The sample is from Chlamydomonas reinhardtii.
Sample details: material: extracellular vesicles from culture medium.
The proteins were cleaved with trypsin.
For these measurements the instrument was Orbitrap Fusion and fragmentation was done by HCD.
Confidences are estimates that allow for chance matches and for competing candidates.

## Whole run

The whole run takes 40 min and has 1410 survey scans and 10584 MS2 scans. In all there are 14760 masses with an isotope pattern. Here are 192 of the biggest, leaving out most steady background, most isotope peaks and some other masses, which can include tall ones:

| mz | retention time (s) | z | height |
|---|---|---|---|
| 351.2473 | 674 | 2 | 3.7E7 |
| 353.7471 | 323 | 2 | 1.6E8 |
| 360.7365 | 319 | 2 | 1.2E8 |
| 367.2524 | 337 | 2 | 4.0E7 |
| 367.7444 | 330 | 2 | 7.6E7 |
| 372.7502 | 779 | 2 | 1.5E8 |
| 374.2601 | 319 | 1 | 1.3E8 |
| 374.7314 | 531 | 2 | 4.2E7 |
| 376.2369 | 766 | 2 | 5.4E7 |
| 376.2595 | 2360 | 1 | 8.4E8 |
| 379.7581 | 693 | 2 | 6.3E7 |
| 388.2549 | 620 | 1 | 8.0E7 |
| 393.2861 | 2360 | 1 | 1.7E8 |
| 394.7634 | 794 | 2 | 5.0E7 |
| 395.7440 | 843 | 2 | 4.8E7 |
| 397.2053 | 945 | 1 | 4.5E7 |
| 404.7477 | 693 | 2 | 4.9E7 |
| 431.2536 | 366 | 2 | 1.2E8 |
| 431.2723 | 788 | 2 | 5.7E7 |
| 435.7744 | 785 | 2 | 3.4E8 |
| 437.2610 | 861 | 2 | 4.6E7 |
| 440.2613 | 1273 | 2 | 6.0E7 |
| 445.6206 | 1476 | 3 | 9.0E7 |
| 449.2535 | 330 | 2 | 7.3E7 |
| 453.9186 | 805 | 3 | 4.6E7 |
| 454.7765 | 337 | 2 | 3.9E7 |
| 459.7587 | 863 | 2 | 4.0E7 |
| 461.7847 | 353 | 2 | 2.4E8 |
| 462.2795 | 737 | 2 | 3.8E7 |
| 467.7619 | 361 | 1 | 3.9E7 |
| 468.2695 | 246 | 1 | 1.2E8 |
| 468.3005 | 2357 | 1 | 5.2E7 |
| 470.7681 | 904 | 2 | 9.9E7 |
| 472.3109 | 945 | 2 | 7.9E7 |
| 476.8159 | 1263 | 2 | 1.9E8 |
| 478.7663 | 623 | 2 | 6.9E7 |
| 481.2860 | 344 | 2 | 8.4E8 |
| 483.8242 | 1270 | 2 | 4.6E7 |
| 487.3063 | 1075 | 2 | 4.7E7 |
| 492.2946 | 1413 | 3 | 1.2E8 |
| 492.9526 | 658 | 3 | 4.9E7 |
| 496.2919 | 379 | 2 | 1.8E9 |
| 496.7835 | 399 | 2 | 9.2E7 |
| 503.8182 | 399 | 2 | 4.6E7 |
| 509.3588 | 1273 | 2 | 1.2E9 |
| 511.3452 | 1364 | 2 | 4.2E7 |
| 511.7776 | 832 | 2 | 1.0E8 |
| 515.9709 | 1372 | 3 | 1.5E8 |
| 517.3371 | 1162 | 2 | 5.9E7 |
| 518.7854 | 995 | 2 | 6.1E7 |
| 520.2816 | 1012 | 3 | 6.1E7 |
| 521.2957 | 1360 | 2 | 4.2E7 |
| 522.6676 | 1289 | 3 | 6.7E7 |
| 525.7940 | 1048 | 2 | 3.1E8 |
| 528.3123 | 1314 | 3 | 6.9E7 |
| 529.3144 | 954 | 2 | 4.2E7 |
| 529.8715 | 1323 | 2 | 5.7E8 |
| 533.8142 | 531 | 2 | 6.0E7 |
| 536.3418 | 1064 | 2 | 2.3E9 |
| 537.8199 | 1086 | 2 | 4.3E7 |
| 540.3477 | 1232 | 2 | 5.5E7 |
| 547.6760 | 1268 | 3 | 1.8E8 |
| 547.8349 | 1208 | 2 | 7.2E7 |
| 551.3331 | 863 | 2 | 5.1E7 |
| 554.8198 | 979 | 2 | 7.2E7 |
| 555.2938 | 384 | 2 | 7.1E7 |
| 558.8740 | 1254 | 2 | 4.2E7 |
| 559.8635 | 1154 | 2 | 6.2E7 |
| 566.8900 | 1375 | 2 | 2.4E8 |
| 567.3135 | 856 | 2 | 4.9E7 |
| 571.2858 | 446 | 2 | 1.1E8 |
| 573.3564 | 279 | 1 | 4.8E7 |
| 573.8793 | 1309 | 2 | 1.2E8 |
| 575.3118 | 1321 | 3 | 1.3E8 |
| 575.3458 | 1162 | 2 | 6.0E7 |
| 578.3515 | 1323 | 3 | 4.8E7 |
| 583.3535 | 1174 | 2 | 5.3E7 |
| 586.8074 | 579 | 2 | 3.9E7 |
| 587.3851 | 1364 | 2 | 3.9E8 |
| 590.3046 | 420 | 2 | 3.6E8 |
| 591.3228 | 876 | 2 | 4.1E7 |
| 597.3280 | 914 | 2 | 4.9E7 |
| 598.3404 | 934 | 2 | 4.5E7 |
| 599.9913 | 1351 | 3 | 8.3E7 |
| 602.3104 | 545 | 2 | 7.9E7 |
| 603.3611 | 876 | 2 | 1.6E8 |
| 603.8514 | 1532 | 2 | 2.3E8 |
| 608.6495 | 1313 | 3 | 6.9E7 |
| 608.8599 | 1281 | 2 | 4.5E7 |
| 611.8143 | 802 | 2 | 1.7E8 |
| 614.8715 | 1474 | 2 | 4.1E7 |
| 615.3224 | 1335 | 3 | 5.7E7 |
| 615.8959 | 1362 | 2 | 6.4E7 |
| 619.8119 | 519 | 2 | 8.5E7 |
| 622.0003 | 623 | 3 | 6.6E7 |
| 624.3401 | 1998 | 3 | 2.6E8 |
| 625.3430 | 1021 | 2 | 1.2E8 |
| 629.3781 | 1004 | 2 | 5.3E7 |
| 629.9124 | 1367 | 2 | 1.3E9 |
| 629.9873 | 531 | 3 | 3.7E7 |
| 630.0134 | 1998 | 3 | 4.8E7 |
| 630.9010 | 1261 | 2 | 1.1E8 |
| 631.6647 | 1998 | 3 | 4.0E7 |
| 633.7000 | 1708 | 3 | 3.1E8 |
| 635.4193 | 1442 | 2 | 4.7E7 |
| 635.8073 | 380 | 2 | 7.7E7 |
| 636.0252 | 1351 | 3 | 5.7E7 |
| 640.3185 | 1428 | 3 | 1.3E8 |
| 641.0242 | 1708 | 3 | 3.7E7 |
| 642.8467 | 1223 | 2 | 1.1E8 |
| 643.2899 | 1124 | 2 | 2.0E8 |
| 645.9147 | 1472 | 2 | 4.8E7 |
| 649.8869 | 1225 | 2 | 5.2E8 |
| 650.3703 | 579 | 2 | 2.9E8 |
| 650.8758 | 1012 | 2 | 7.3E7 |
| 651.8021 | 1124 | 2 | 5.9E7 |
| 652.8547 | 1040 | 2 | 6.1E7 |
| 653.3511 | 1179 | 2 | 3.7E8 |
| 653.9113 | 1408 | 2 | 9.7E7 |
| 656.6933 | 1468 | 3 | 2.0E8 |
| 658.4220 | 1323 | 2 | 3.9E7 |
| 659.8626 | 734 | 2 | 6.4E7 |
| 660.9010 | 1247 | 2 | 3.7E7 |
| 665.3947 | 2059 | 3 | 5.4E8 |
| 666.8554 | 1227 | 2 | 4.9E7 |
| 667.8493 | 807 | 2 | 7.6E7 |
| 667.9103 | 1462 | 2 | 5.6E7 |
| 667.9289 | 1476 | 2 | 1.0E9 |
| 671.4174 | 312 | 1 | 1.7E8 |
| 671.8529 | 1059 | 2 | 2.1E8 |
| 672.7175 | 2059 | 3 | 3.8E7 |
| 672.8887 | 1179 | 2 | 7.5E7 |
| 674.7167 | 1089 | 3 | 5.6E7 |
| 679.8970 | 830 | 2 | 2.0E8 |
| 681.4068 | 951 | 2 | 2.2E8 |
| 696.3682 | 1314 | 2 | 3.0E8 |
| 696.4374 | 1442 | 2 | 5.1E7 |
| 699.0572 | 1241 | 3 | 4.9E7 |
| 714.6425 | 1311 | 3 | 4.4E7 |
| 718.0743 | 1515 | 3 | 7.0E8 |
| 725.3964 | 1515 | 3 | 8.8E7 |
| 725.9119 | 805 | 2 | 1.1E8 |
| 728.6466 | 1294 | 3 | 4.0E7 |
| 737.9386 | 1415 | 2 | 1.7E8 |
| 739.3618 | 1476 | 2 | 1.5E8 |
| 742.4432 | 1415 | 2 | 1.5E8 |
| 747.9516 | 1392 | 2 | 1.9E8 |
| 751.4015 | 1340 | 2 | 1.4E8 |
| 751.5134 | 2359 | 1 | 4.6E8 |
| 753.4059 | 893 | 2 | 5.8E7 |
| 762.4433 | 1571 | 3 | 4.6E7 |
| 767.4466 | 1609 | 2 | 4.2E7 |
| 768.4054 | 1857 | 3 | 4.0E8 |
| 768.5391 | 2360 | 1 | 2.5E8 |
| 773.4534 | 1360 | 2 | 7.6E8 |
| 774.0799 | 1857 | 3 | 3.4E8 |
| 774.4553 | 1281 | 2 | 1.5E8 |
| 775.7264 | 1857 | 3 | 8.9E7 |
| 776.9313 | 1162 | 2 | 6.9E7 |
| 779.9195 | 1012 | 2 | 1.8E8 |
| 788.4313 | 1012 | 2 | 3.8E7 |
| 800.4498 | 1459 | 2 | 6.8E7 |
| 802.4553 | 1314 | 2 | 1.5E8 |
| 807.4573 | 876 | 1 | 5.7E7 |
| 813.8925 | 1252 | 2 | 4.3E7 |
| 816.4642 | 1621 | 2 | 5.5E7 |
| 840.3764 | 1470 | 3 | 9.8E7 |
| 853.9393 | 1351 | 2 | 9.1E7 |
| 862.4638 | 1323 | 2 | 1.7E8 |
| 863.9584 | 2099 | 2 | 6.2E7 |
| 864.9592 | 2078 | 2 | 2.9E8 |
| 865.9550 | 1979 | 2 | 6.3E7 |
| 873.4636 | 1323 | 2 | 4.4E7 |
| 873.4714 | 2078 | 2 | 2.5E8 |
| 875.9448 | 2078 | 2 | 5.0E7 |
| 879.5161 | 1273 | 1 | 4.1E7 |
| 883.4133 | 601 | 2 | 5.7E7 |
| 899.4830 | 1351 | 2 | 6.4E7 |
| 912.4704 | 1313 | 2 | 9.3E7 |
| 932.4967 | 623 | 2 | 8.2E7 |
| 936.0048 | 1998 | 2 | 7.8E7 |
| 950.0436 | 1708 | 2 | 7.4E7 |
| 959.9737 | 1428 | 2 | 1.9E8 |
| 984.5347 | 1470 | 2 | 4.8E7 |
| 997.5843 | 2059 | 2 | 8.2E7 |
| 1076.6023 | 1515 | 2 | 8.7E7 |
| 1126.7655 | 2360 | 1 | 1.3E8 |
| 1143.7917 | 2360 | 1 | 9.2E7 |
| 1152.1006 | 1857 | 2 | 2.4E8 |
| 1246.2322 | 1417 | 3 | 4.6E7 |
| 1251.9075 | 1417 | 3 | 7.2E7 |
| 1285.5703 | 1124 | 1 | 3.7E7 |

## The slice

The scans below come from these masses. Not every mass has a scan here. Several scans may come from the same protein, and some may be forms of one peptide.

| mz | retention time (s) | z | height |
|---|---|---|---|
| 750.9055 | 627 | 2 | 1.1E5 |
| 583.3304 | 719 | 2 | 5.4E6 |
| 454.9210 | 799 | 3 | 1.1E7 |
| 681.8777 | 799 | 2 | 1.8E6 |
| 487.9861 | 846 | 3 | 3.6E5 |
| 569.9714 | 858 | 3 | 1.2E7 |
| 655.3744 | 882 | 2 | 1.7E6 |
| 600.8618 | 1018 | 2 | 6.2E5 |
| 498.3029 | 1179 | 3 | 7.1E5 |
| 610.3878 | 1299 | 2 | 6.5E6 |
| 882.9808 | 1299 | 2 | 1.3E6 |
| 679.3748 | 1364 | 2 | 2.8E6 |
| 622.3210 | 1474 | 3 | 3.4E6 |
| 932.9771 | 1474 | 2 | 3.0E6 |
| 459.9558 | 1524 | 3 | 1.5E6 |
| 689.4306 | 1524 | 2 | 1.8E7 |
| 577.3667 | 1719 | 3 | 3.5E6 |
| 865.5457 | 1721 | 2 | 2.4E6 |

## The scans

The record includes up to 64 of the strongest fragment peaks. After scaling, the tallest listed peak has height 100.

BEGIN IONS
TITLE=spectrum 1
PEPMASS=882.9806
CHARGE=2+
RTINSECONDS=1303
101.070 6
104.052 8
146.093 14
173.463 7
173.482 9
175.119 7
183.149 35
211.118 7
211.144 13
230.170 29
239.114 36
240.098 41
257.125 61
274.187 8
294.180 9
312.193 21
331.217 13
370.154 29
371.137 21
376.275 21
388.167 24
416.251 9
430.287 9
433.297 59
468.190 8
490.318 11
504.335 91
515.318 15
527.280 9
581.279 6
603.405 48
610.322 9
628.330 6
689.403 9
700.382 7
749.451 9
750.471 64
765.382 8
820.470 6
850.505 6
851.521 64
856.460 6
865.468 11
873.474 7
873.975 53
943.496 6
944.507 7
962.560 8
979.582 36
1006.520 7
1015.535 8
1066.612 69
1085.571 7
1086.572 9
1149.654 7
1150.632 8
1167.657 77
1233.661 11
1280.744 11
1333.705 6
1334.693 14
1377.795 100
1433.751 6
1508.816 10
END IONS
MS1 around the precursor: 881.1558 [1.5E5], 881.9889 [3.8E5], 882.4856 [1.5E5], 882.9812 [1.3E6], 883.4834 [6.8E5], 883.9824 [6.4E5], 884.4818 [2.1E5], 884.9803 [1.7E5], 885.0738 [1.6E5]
Peaks accounted for: 101.070 Imm-Q, 175.119 y1, 230.170 cleaved tag, 274.187 y2, 331.217 b1, 430.287 b2, 749.451 b5, 820.470 b6, 873.474 prec-H2O++, 873.975 prec-NH3++, 1015.535 y10, 1086.572 y11, 1233.661 b11, 1334.693 y13, 1433.751 y14
Leading candidate: [+229.1629]-TVTFAAGGGLQ[+0.9840]QEVR isolated at M+1 (prob. 40%); else [+229.1629]-TVTFAAGGGLQQ[+0.9840]EVR isolated at M+1 (prob. 10%)

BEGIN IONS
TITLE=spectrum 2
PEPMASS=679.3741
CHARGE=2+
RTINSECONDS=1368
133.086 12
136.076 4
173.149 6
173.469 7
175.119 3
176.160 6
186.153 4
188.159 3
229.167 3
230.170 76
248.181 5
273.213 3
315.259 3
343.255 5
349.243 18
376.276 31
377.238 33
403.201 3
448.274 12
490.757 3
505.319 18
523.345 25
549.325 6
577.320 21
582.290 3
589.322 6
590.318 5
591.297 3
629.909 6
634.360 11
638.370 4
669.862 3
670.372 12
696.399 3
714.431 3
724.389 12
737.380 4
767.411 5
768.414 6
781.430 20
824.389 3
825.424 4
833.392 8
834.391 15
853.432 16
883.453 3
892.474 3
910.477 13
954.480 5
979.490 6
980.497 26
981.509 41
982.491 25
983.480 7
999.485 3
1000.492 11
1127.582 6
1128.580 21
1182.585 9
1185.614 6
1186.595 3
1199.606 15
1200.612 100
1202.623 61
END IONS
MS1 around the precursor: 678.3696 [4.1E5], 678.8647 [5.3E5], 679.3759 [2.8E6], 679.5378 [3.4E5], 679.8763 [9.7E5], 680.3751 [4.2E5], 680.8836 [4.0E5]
Peaks accounted for: 230.170 cleaved tag, 349.243 a1, 376.276 y1, 377.238 b1, 448.274 b2, 505.319 y2, 549.325 a3, 577.320 b3, 634.360 y3, 670.372 prec-H2O++, 724.389 b4, 781.430 y4, 853.432 b5, 910.477 y5, 981.509 y6
Leading candidate: [+229.1629]-FAEFEEK[+229.1629] (prob. 99%)

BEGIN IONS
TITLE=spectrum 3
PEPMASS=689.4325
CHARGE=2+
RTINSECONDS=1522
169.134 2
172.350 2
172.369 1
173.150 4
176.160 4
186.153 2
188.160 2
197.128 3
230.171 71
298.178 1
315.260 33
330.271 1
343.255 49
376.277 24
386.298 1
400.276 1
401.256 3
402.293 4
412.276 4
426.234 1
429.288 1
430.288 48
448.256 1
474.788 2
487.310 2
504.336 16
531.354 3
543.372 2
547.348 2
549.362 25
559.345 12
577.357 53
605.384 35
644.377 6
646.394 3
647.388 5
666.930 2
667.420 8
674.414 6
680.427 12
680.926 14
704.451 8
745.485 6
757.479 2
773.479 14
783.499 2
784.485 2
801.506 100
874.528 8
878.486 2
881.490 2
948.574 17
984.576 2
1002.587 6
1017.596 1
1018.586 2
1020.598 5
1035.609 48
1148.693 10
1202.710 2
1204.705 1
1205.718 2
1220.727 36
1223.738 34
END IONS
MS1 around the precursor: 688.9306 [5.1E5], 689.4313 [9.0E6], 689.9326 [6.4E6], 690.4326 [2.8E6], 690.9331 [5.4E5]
Peaks accounted for: 169.134 int PV-CO, 197.128 int PV, 230.171 cleaved tag, 298.178 int PVT, 315.260 a1, 343.255 b1, 376.277 y1, 401.256 y5++, 402.293 a2, 412.276 b2-H2O, 426.234 int PVTQ, 430.288 b2, 474.788 y6++, 487.310 y2-NH3, 504.336 y2, 549.362 a3, 559.345 b3-H2O, 577.357 b3, 605.384 y3, 674.414 b4, 680.427 prec-H2O++, 680.926 prec-H2O++ isotope, 704.451 y4, 745.485 a5, 773.479 b5, 783.499 y5-H2O, 784.485 y5-NH3, 801.506 y5, 874.528 b6, 948.574 y6, 984.576 b7-H2O, 1002.587 b7, 1017.596 y7-H2O, 1018.586 y7-NH3, 1035.609 y7
Leading candidate: [+229.1629]-ISFPVTQK[+229.1629] (prob. 99%)

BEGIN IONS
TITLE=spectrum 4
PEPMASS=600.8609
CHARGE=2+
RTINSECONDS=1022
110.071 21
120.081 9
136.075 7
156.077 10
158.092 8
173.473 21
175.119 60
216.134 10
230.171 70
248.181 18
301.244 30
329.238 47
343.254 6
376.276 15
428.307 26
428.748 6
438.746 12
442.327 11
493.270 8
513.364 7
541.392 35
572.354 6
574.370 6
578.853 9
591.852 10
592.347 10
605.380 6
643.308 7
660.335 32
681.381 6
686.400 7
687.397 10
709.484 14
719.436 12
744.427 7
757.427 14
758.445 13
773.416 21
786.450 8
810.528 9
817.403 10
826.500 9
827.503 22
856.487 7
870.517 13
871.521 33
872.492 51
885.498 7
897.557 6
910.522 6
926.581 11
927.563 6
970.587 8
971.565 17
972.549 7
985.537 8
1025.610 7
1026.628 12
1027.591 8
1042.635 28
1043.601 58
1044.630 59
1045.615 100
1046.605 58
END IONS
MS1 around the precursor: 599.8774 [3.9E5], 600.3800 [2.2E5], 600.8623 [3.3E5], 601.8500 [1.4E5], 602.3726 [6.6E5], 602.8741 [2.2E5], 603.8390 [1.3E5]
Peaks accounted for: 158.092 y1-NH3, 175.119 y1, 230.171 cleaved tag, 301.244 a1, 329.238 b1, 428.307 b2, 541.392 b3, 591.852 prec-H2O++, 592.347 prec-NH3++, 643.308 y6-NH3, 660.335 y6, 709.484 b5, 773.416 y7, 810.528 b6, 872.492 y8, 897.557 b7
Leading candidate: [+229.1629]-VVLPATSER (prob. 99%)

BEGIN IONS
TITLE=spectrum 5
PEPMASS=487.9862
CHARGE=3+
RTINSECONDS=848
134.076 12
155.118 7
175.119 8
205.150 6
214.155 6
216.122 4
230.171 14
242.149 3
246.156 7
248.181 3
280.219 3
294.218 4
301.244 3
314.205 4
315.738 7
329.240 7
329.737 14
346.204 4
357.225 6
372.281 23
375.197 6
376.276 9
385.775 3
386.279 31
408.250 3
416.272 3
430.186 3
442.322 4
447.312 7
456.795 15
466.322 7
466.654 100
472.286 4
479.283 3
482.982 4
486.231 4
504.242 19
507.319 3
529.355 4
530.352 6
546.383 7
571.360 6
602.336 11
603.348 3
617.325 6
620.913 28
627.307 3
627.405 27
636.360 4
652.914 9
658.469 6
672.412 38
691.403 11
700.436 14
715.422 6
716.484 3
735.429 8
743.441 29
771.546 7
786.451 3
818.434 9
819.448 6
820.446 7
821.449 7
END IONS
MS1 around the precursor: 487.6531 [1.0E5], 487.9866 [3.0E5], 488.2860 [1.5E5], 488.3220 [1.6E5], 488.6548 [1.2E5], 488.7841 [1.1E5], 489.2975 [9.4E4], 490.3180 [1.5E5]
Peaks accounted for: 230.171 cleaved tag, 294.218 b1++, 314.205 y4-CH4SO++, 329.737 b2++, 346.204 y4++, 376.276 y1, 386.279 b3++, 447.312 y2, 466.654 prec-CH4SO+++, 530.352 y3-CH4SO, 627.405 y4-CH4SO, 658.469 b2, 691.403 y4, 771.546 b3
Leading candidate: [+229.1629]-K[+229.1629]ALPM[+15.9949]AK[+229.1629] (prob. 90%)

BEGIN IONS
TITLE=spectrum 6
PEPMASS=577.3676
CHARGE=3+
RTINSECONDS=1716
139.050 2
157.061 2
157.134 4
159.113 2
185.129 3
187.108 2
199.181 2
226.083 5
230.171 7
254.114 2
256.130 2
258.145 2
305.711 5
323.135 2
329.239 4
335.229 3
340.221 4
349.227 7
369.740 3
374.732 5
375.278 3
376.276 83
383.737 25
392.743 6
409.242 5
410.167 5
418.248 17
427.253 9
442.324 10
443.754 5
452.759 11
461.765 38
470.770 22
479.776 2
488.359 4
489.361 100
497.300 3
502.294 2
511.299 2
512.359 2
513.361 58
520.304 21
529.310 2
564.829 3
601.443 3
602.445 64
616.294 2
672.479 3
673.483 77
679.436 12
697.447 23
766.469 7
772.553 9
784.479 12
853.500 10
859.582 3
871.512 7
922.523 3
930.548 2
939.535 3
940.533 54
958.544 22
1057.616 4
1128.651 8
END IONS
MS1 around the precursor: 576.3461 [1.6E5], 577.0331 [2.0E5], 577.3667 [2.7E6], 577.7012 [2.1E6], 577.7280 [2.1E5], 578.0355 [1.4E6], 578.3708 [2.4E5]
Peaks accounted for: 157.134 int IA-CO, 159.113 int SV-CO, 185.129 int IA, 187.108 int SV, 230.171 cleaved tag, 256.130 int APS, 258.145 int SVA, 329.239 b1, 376.276 y1, 442.324 b2, 489.361 y2, 513.361 b3, 602.445 y3, 673.483 y4, 679.436 b5-H2O, 697.447 b5, 766.469 b6-H2O, 772.553 y5, 784.479 b6, 853.500 b7-H2O, 859.582 y6, 871.512 b7, 930.548 a8, 940.533 b8-H2O, 958.544 b8, 1057.616 b9, 1128.651 b10
Leading candidate: [+229.1629]-VIAPSSSSVALLK[+229.1629] (prob. 99%)

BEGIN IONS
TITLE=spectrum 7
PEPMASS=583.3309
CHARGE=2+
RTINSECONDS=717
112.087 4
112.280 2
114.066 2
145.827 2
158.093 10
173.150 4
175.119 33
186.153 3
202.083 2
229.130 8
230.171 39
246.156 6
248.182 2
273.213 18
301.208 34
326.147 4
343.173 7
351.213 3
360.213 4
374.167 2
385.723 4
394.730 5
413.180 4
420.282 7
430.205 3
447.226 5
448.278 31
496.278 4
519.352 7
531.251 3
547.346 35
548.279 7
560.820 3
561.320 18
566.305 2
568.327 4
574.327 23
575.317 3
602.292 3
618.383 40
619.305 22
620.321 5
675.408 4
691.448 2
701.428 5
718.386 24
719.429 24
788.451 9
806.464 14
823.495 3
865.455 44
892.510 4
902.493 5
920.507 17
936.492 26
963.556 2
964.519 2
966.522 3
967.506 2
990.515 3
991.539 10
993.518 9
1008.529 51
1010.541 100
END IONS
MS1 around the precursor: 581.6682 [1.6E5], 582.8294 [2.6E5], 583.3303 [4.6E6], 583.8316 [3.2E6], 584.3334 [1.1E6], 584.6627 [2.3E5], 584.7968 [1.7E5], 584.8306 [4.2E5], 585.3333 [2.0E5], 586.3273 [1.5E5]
Peaks accounted for: 112.087 Imm-R-NH3, 158.093 y1-NH3, 175.119 y1, 202.083 int SN, 229.130 y2-NH3, 230.171 cleaved tag, 246.156 y2, 273.213 a1, 301.208 b1, 343.173 y3-NH3, 374.167 int ATSN, 420.282 a2, 430.205 y4-NH3, 448.278 b2, 519.352 a3, 531.251 y5-NH3, 547.346 b3, 548.279 y5, 574.327 prec-H2O++, 602.292 y6-NH3, 618.383 b4, 701.428 b5-H2O, 718.386 y7, 719.429 b5, 788.451 b6-H2O, 806.464 b6, 865.455 y8, 892.510 a7, 902.493 b7-H2O, 920.507 b7, 991.539 b8
Leading candidate: [+229.1629]-AFVATSNAR (prob. 99%)

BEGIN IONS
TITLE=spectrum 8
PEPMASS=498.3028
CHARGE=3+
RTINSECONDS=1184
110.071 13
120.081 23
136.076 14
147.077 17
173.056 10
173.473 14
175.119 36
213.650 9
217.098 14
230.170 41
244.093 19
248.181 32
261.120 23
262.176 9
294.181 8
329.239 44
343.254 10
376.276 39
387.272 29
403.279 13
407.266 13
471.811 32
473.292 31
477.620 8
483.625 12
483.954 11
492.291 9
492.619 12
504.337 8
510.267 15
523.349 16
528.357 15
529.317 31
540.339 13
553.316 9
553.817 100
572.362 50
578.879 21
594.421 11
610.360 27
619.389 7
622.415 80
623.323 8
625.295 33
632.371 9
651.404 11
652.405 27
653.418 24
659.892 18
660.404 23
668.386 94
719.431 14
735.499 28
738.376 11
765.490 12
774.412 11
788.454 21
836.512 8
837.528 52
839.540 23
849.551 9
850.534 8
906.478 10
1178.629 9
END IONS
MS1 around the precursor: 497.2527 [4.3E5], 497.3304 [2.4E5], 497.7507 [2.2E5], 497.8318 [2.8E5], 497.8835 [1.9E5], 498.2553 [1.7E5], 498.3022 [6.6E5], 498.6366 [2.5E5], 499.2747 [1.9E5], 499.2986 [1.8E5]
Peaks accounted for: 120.081 Imm-F, 175.119 y1, 230.170 cleaved tag, 387.272 y3, 553.817 b5++, 610.360 b6++, 659.892 b7++
Leading candidate: [+229.1629]-K[+229.1629]QFEDLVR (prob. 95%)

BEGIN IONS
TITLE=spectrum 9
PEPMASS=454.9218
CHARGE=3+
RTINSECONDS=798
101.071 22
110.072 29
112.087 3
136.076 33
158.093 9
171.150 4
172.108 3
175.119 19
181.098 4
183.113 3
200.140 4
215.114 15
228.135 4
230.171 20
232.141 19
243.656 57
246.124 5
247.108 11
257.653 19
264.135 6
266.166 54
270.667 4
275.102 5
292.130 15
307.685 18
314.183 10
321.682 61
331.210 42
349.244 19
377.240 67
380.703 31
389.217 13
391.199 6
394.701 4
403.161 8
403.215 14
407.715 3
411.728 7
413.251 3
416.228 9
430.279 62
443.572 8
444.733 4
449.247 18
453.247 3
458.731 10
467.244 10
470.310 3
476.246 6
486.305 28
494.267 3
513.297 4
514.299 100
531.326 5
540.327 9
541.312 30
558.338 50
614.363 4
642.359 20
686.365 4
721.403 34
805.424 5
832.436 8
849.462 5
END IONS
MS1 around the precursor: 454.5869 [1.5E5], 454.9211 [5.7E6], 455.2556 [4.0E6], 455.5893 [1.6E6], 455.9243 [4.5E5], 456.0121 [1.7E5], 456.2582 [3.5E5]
Peaks accounted for: 101.071 Imm-Q, 110.072 Imm-H, 112.087 Imm-R-NH3, 136.076 Imm-Y, 158.093 y1-NH3, 175.119 y1, 200.140 int QV-CO, 215.114 y2-NH3, 228.135 int QV, 230.171 cleaved tag, 232.141 y2, 257.653 b2++, 264.135 int QY-CO, 292.130 int QY, 314.183 y3-NH3, 321.682 b3++, 331.210 y3, 349.244 a1, 377.240 b1, 391.199 int YQV, 394.701 b4-NH3++, 403.215 b4++, 413.251 y4-NH3, 430.279 y4, 449.247 prec-NH3+++, 458.731 b5-NH3++, 467.244 b5++, 486.305 a2, 514.299 b2, 541.312 y5-NH3, 558.338 y5, 614.363 a3, 642.359 b3, 721.403 y6, 805.424 b4, 832.436 y7-NH3, 849.462 y7
Leading candidate: [+229.1629]-FHQYQVVGR (prob. 99%)

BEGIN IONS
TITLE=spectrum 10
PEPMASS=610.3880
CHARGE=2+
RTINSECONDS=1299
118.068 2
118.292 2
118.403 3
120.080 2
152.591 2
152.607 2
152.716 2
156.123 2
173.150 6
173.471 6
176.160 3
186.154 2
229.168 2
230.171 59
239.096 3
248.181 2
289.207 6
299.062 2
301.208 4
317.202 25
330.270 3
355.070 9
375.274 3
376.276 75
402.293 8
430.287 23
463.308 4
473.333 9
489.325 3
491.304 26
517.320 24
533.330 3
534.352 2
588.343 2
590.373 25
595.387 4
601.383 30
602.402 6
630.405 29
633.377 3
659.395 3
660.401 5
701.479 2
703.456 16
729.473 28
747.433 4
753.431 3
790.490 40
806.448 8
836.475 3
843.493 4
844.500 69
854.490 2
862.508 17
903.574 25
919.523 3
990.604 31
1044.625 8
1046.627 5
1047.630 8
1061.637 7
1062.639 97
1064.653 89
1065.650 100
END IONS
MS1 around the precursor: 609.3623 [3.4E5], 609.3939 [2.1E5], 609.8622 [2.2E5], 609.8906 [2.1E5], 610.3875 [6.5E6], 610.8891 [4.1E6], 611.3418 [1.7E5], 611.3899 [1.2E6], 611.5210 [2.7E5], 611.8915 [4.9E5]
Peaks accounted for: 230.171 cleaved tag, 289.207 a1, 317.202 b1, 376.276 y1, 402.293 a2, 430.287 b2, 489.325 a3, 491.304 y2, 517.320 b3, 590.373 y3, 601.383 prec-H2O++, 630.405 b4, 701.479 a5, 703.456 y4, 729.473 b5, 790.490 y5, 844.500 b6, 903.574 y6
Leading candidate: [+229.1629]-SLSLVDK[+229.1629] (prob. 99%)

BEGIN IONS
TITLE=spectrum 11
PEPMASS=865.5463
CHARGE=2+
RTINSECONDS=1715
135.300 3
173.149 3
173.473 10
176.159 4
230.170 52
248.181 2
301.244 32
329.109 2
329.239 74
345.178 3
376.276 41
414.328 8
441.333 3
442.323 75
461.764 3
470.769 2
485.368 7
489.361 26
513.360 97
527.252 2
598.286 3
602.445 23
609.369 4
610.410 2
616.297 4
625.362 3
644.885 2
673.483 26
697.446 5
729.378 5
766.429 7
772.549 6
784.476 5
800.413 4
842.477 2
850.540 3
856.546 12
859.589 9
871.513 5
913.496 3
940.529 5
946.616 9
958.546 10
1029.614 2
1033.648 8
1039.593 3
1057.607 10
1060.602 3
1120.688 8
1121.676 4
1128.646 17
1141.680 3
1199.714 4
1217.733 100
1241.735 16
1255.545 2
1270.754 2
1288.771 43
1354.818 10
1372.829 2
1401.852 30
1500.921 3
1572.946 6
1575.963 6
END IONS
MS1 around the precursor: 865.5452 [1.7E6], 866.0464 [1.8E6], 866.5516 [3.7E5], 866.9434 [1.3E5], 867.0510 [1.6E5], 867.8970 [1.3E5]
Same neutral mass as scan 6, in a different charge state and at about the same time. Shared peaks include that scan's b9, b10, y1, y2, y3, y4, y5 and y6.
Peaks accounted for: 230.170 cleaved tag, 301.244 a1, 329.239 b1, 345.178 int SSVA, 376.276 y1, 414.328 a2, 442.323 b2, 485.368 a3, 489.361 y2, 513.360 b3, 602.445 y3, 609.369 y10++, 610.410 b4, 644.885 y11++, 673.483 y4, 697.446 b5, 772.549 y5, 784.476 b6, 856.546 prec-H2O++, 859.589 y6, 871.513 b7, 940.529 b8-H2O, 946.616 y7, 958.546 b8, 1029.614 a9, 1033.648 y8, 1039.593 b9-H2O, 1057.607 b9, 1120.688 y9, 1128.646 b10, 1199.714 y10-H2O, 1217.733 y10, 1241.735 b11, 1270.754 y11-H2O, 1288.771 y11, 1354.818 b12, 1401.852 y12
Leading candidate: [+229.1629]-VIAPSSSSVALLK[+229.1629] (prob. 99%)

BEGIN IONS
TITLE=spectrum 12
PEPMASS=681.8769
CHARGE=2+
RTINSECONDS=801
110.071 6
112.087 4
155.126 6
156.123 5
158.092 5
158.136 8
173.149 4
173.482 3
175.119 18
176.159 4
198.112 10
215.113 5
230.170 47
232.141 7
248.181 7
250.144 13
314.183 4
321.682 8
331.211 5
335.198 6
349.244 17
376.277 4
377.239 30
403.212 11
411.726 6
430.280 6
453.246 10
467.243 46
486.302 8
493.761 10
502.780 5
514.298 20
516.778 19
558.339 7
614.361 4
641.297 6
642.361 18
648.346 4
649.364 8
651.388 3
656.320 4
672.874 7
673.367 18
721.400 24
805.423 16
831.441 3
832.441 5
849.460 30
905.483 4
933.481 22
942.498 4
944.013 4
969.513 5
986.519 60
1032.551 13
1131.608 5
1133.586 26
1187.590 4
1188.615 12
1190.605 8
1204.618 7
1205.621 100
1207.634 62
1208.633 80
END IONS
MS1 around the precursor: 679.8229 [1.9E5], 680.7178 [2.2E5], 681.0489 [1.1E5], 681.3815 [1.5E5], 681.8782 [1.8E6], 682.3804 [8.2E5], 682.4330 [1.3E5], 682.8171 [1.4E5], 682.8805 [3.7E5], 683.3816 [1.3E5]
The same neutral mass as scan 9, at another charge and at about the same time. Shared peaks include scan 9's b5++, y1, y2, y3, y4, y5, y6 and y7.
Peaks accounted for: 110.071 Imm-H, 112.087 Imm-R-NH3, 158.092 y1-NH3, 175.119 y1, 215.113 y2-NH3, 230.170 cleaved tag, 232.141 y2, 314.183 y3-NH3, 331.211 y3, 349.244 a1, 377.239 b1, 403.212 b4++, 430.280 y4, 467.243 b5++, 486.302 a2, 493.761 y8++, 514.298 b2, 516.778 b6++, 558.339 y5, 614.361 a3, 642.361 b3, 672.874 prec-H2O++, 673.367 prec-NH3++, 721.400 y6, 805.423 b4, 832.441 y7-NH3, 849.460 y7, 905.483 a5, 933.481 b5, 986.519 y8, 1032.551 b6, 1131.608 b7
Leading candidate: [+229.1629]-FHQYQVVGR (prob. 99%)

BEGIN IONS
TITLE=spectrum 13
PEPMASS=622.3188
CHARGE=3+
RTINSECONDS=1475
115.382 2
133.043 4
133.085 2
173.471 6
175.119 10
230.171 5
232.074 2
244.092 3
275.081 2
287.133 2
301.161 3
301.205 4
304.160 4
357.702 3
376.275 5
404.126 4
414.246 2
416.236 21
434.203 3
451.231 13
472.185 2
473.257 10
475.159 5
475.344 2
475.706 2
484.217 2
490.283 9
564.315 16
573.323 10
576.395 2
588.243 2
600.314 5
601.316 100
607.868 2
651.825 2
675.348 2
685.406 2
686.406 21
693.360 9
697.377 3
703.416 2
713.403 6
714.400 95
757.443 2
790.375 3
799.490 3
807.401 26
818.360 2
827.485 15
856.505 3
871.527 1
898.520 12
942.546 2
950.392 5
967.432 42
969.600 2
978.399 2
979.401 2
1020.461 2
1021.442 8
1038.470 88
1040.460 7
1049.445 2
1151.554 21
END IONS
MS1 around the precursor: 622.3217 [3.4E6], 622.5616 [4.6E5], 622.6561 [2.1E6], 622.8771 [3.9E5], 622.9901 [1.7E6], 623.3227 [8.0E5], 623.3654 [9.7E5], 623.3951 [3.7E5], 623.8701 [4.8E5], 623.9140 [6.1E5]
Peaks accounted for: 133.043 Imm-C(cam), 175.119 y1, 230.171 cleaved tag, 232.074 int AC[+57.0215], 244.092 int NE, 275.081 int C[+57.0215]N, 287.133 y2-NH3, 301.205 b1, 304.160 y2, 404.126 int C[+57.0215]NE, 416.236 b2, 434.203 y3-NH3, 451.231 y3, 473.257 b3, 475.159 int AC[+57.0215]NE, 475.706 y7-NH3++, 484.217 y7++, 564.315 y4, 573.323 a4, 601.316 b4, 675.348 y5-H2O, 686.406 a5, 693.360 y5, 697.377 b5-NH3, 714.400 b5, 790.375 y6-NH3, 799.490 a6, 807.401 y6, 827.485 b6, 898.520 b7, 967.432 y7, 1020.461 y8-H2O, 1021.442 y8-NH3, 1038.470 y8, 1151.554 y9
Leading candidate: [+229.1629]-AN[+0.9840]GQIIAC[+57.0215]NEIFER (prob. 99%)

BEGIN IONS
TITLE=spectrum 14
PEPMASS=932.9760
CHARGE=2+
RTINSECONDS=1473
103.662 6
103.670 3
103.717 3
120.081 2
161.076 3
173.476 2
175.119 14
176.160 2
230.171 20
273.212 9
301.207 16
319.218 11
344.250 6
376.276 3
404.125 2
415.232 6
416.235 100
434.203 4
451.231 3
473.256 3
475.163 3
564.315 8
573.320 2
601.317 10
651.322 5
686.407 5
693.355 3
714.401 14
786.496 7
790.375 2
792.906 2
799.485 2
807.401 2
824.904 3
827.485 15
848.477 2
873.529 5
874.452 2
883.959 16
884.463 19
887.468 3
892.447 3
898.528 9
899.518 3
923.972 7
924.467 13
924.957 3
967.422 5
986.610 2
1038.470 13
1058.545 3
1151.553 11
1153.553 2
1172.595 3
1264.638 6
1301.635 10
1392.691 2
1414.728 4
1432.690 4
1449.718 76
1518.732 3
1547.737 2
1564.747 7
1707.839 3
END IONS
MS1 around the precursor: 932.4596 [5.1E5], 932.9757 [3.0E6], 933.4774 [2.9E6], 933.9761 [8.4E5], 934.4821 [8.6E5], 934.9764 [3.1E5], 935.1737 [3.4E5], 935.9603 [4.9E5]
Same neutral mass as scan 13, in a different charge state and at about the same time. Shared peaks include that scan's b7, y1, y3, y4, y5, y6, y8 and y9.
Peaks accounted for: 120.081 Imm-F, 175.119 y1, 230.171 cleaved tag, 273.212 a1, 301.207 b1, 404.125 int C[+57.0215]NE, 416.235 b2, 434.203 y3-NH3, 451.231 y3, 473.256 b3, 475.163 int AC[+57.0215]NE, 564.315 y4, 573.320 a4, 601.317 b4, 686.407 a5, 693.355 y5, 714.401 b5, 790.375 y6-NH3, 799.485 a6, 807.401 y6, 827.485 b6, 898.528 b7, 923.972 prec-H2O++, 924.467 prec-NH3++, 1038.470 y8, 1058.545 b8, 1151.553 y9, 1172.595 b9, 1264.638 y10, 1301.635 b10, 1392.691 y11, 1414.728 b11, 1432.690 y12-NH3, 1449.718 y12, 1564.747 y13
Leading candidate: [+229.1629]-AN[+0.9840]GQIIAC[+57.0215]NEIFER (prob. 99%)

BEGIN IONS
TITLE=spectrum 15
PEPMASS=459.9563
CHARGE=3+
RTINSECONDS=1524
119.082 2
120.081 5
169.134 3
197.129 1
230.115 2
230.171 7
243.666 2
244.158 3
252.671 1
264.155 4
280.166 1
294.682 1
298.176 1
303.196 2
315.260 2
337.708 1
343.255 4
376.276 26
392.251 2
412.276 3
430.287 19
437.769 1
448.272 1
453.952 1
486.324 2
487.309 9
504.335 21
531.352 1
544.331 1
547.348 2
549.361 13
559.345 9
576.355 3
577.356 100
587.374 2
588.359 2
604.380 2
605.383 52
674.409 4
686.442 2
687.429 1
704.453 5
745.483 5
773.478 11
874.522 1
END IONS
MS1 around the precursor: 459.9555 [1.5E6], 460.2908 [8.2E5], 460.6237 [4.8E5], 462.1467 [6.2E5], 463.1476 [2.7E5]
Same neutral mass as scan 3, at another charge and at about the same time. Recurring here: that scan's b3, b4, b5, b6, y1, y2, y3 and y4.
Peaks accounted for: 120.081 Imm-F, 169.134 int PV-CO, 197.129 int PV, 230.115 int TQ, 230.171 cleaved tag, 244.158 y2-NH3++, 252.671 y2++, 280.166 int PVT-H2O, 294.682 y3-NH3++, 298.176 int PVT, 303.196 y3++, 315.260 a1, 343.255 b1, 376.276 y1, 392.251 y5-H2O++, 412.276 b2-H2O, 430.287 b2, 453.952 prec-H2O+++, 486.324 y2-H2O, 487.309 y2-NH3, 504.335 y2, 549.361 a3, 559.345 b3-H2O, 577.356 b3, 587.374 y3-H2O, 588.359 y3-NH3, 605.383 y3, 674.409 b4, 686.442 y4-H2O, 687.429 y4-NH3, 704.453 y4, 745.483 a5, 773.478 b5, 874.522 b6
Leading candidate: [+229.1629]-ISFPVTQK[+229.1629] (prob. 99%)

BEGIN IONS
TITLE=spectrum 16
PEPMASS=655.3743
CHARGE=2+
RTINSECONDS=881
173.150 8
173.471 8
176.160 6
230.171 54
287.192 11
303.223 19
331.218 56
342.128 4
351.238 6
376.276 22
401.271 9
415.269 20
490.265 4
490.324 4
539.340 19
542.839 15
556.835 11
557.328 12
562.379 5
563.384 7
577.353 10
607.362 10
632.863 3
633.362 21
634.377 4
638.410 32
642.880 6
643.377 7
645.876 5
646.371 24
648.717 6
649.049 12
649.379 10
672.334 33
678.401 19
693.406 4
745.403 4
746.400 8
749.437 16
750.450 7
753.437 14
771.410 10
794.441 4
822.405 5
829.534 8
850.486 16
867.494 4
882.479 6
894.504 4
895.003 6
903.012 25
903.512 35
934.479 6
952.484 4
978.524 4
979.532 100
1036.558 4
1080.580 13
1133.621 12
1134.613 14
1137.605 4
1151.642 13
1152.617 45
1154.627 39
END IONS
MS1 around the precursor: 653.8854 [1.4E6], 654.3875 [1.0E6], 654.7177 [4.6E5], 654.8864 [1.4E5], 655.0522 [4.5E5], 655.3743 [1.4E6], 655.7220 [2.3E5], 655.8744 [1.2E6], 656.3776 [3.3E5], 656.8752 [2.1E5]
Peaks accounted for: 230.171 cleaved tag, 303.223 a1, 331.218 b1, 342.128 int PED, 376.276 y1, 490.265 y6++, 539.340 y2, 638.410 y3, 646.371 prec-H2O++, 753.437 y4, 771.410 b5, 882.479 y5, 934.479 b6, 979.532 y6
Leading candidate: [+229.1629]-TPEDVYK[+229.1629] (prob. 99%)

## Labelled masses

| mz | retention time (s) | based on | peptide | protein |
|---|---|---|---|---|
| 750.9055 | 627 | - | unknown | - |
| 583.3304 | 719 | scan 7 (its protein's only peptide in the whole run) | [+229.1629]-AFVATSNAR | BAR domain-containing protein (A0A2K3CT21) (rests on one peptide) |
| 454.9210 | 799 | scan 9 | [+229.1629]-FHQYQVVGR | 60S ribosomal protein L18a (A8HN50) |
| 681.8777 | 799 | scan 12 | [+229.1629]-FHQYQVVGR | 60S ribosomal protein L18a (A8HN50) |
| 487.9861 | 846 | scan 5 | [+229.1629]-K[+229.1629]ALPM[+15.9949]AK[+229.1629] | Uncharacterized protein (A8I1E4) |
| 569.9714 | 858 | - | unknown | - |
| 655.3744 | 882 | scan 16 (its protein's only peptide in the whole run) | [+229.1629]-TPEDVYK[+229.1629] | 26S proteasome non-ATPase regulatory subunit 2 homolog (A0A2K3CVU3) (rests on one peptide) |
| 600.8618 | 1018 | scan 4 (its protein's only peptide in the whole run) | [+229.1629]-VVLPATSER | NACHT domain-containing protein (A0A2K3DVT0) (rests on one peptide) |
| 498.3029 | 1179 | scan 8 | [+229.1629]-K[+229.1629]QFEDLVR | Crooked neck protein (A0A2K3CXZ4) |
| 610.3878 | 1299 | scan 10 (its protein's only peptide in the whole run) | [+229.1629]-SLSLVDK[+229.1629] | a variant or close relative of Alpha-2-macroglobulin domain-containing protein (A0A2K3CVV5) (rests on one peptide) |
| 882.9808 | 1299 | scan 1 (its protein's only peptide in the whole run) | [+229.1629]-TVTFAAGGGLQ[+0.9840]QEVR isolated at M+1 (only a guess) | a variant or close relative of Alpha-2-macroglobulin domain-containing protein (A0A2K3CVV5), if the peptide is right (rests on one peptide) |
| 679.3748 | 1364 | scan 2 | [+229.1629]-FAEFEEK[+229.1629] | Crooked neck protein (A0A2K3CXZ4) |
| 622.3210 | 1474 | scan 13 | [+229.1629]-AN[+0.9840]GQIIAC[+57.0215]NEIFER | 60S ribosomal protein L18a (A8HN50) |
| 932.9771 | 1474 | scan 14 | [+229.1629]-AN[+0.9840]GQIIAC[+57.0215]NEIFER | 60S ribosomal protein L18a (A8HN50) |
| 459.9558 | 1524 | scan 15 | [+229.1629]-ISFPVTQK[+229.1629] | 60S ribosomal protein L18a (A8HN50) |
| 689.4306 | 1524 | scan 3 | [+229.1629]-ISFPVTQK[+229.1629] | 60S ribosomal protein L18a (A8HN50) |
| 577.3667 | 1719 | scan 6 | [+229.1629]-VIAPSSSSVALLK[+229.1629] | Uncharacterized protein (A8I1E4) |
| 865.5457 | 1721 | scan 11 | [+229.1629]-VIAPSSSSVALLK[+229.1629] | Uncharacterized protein (A8I1E4) |

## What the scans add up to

- Scans 2 and 8: 2 peptides of Crooked neck protein (CHLRE_14g621000v5, A0A2K3CXZ4). These scans cover residues 64-71 and 255-261 of its 835 residues.
- Scans 3, 9, 12, 13, 14 and 15: 3 peptides of 60S ribosomal protein L18a (CHLRE_01g047750v5, A8HN50). These scans cover residues 9-17, 59-72 and 152-159 of its 182 residues.
- Scans 5, 6 and 11: 2 peptides of Uncharacterized protein (CHLRE_10g463350v5, A8I1E4). These scans cover residues 24-36 and 51-57 of its 398 residues.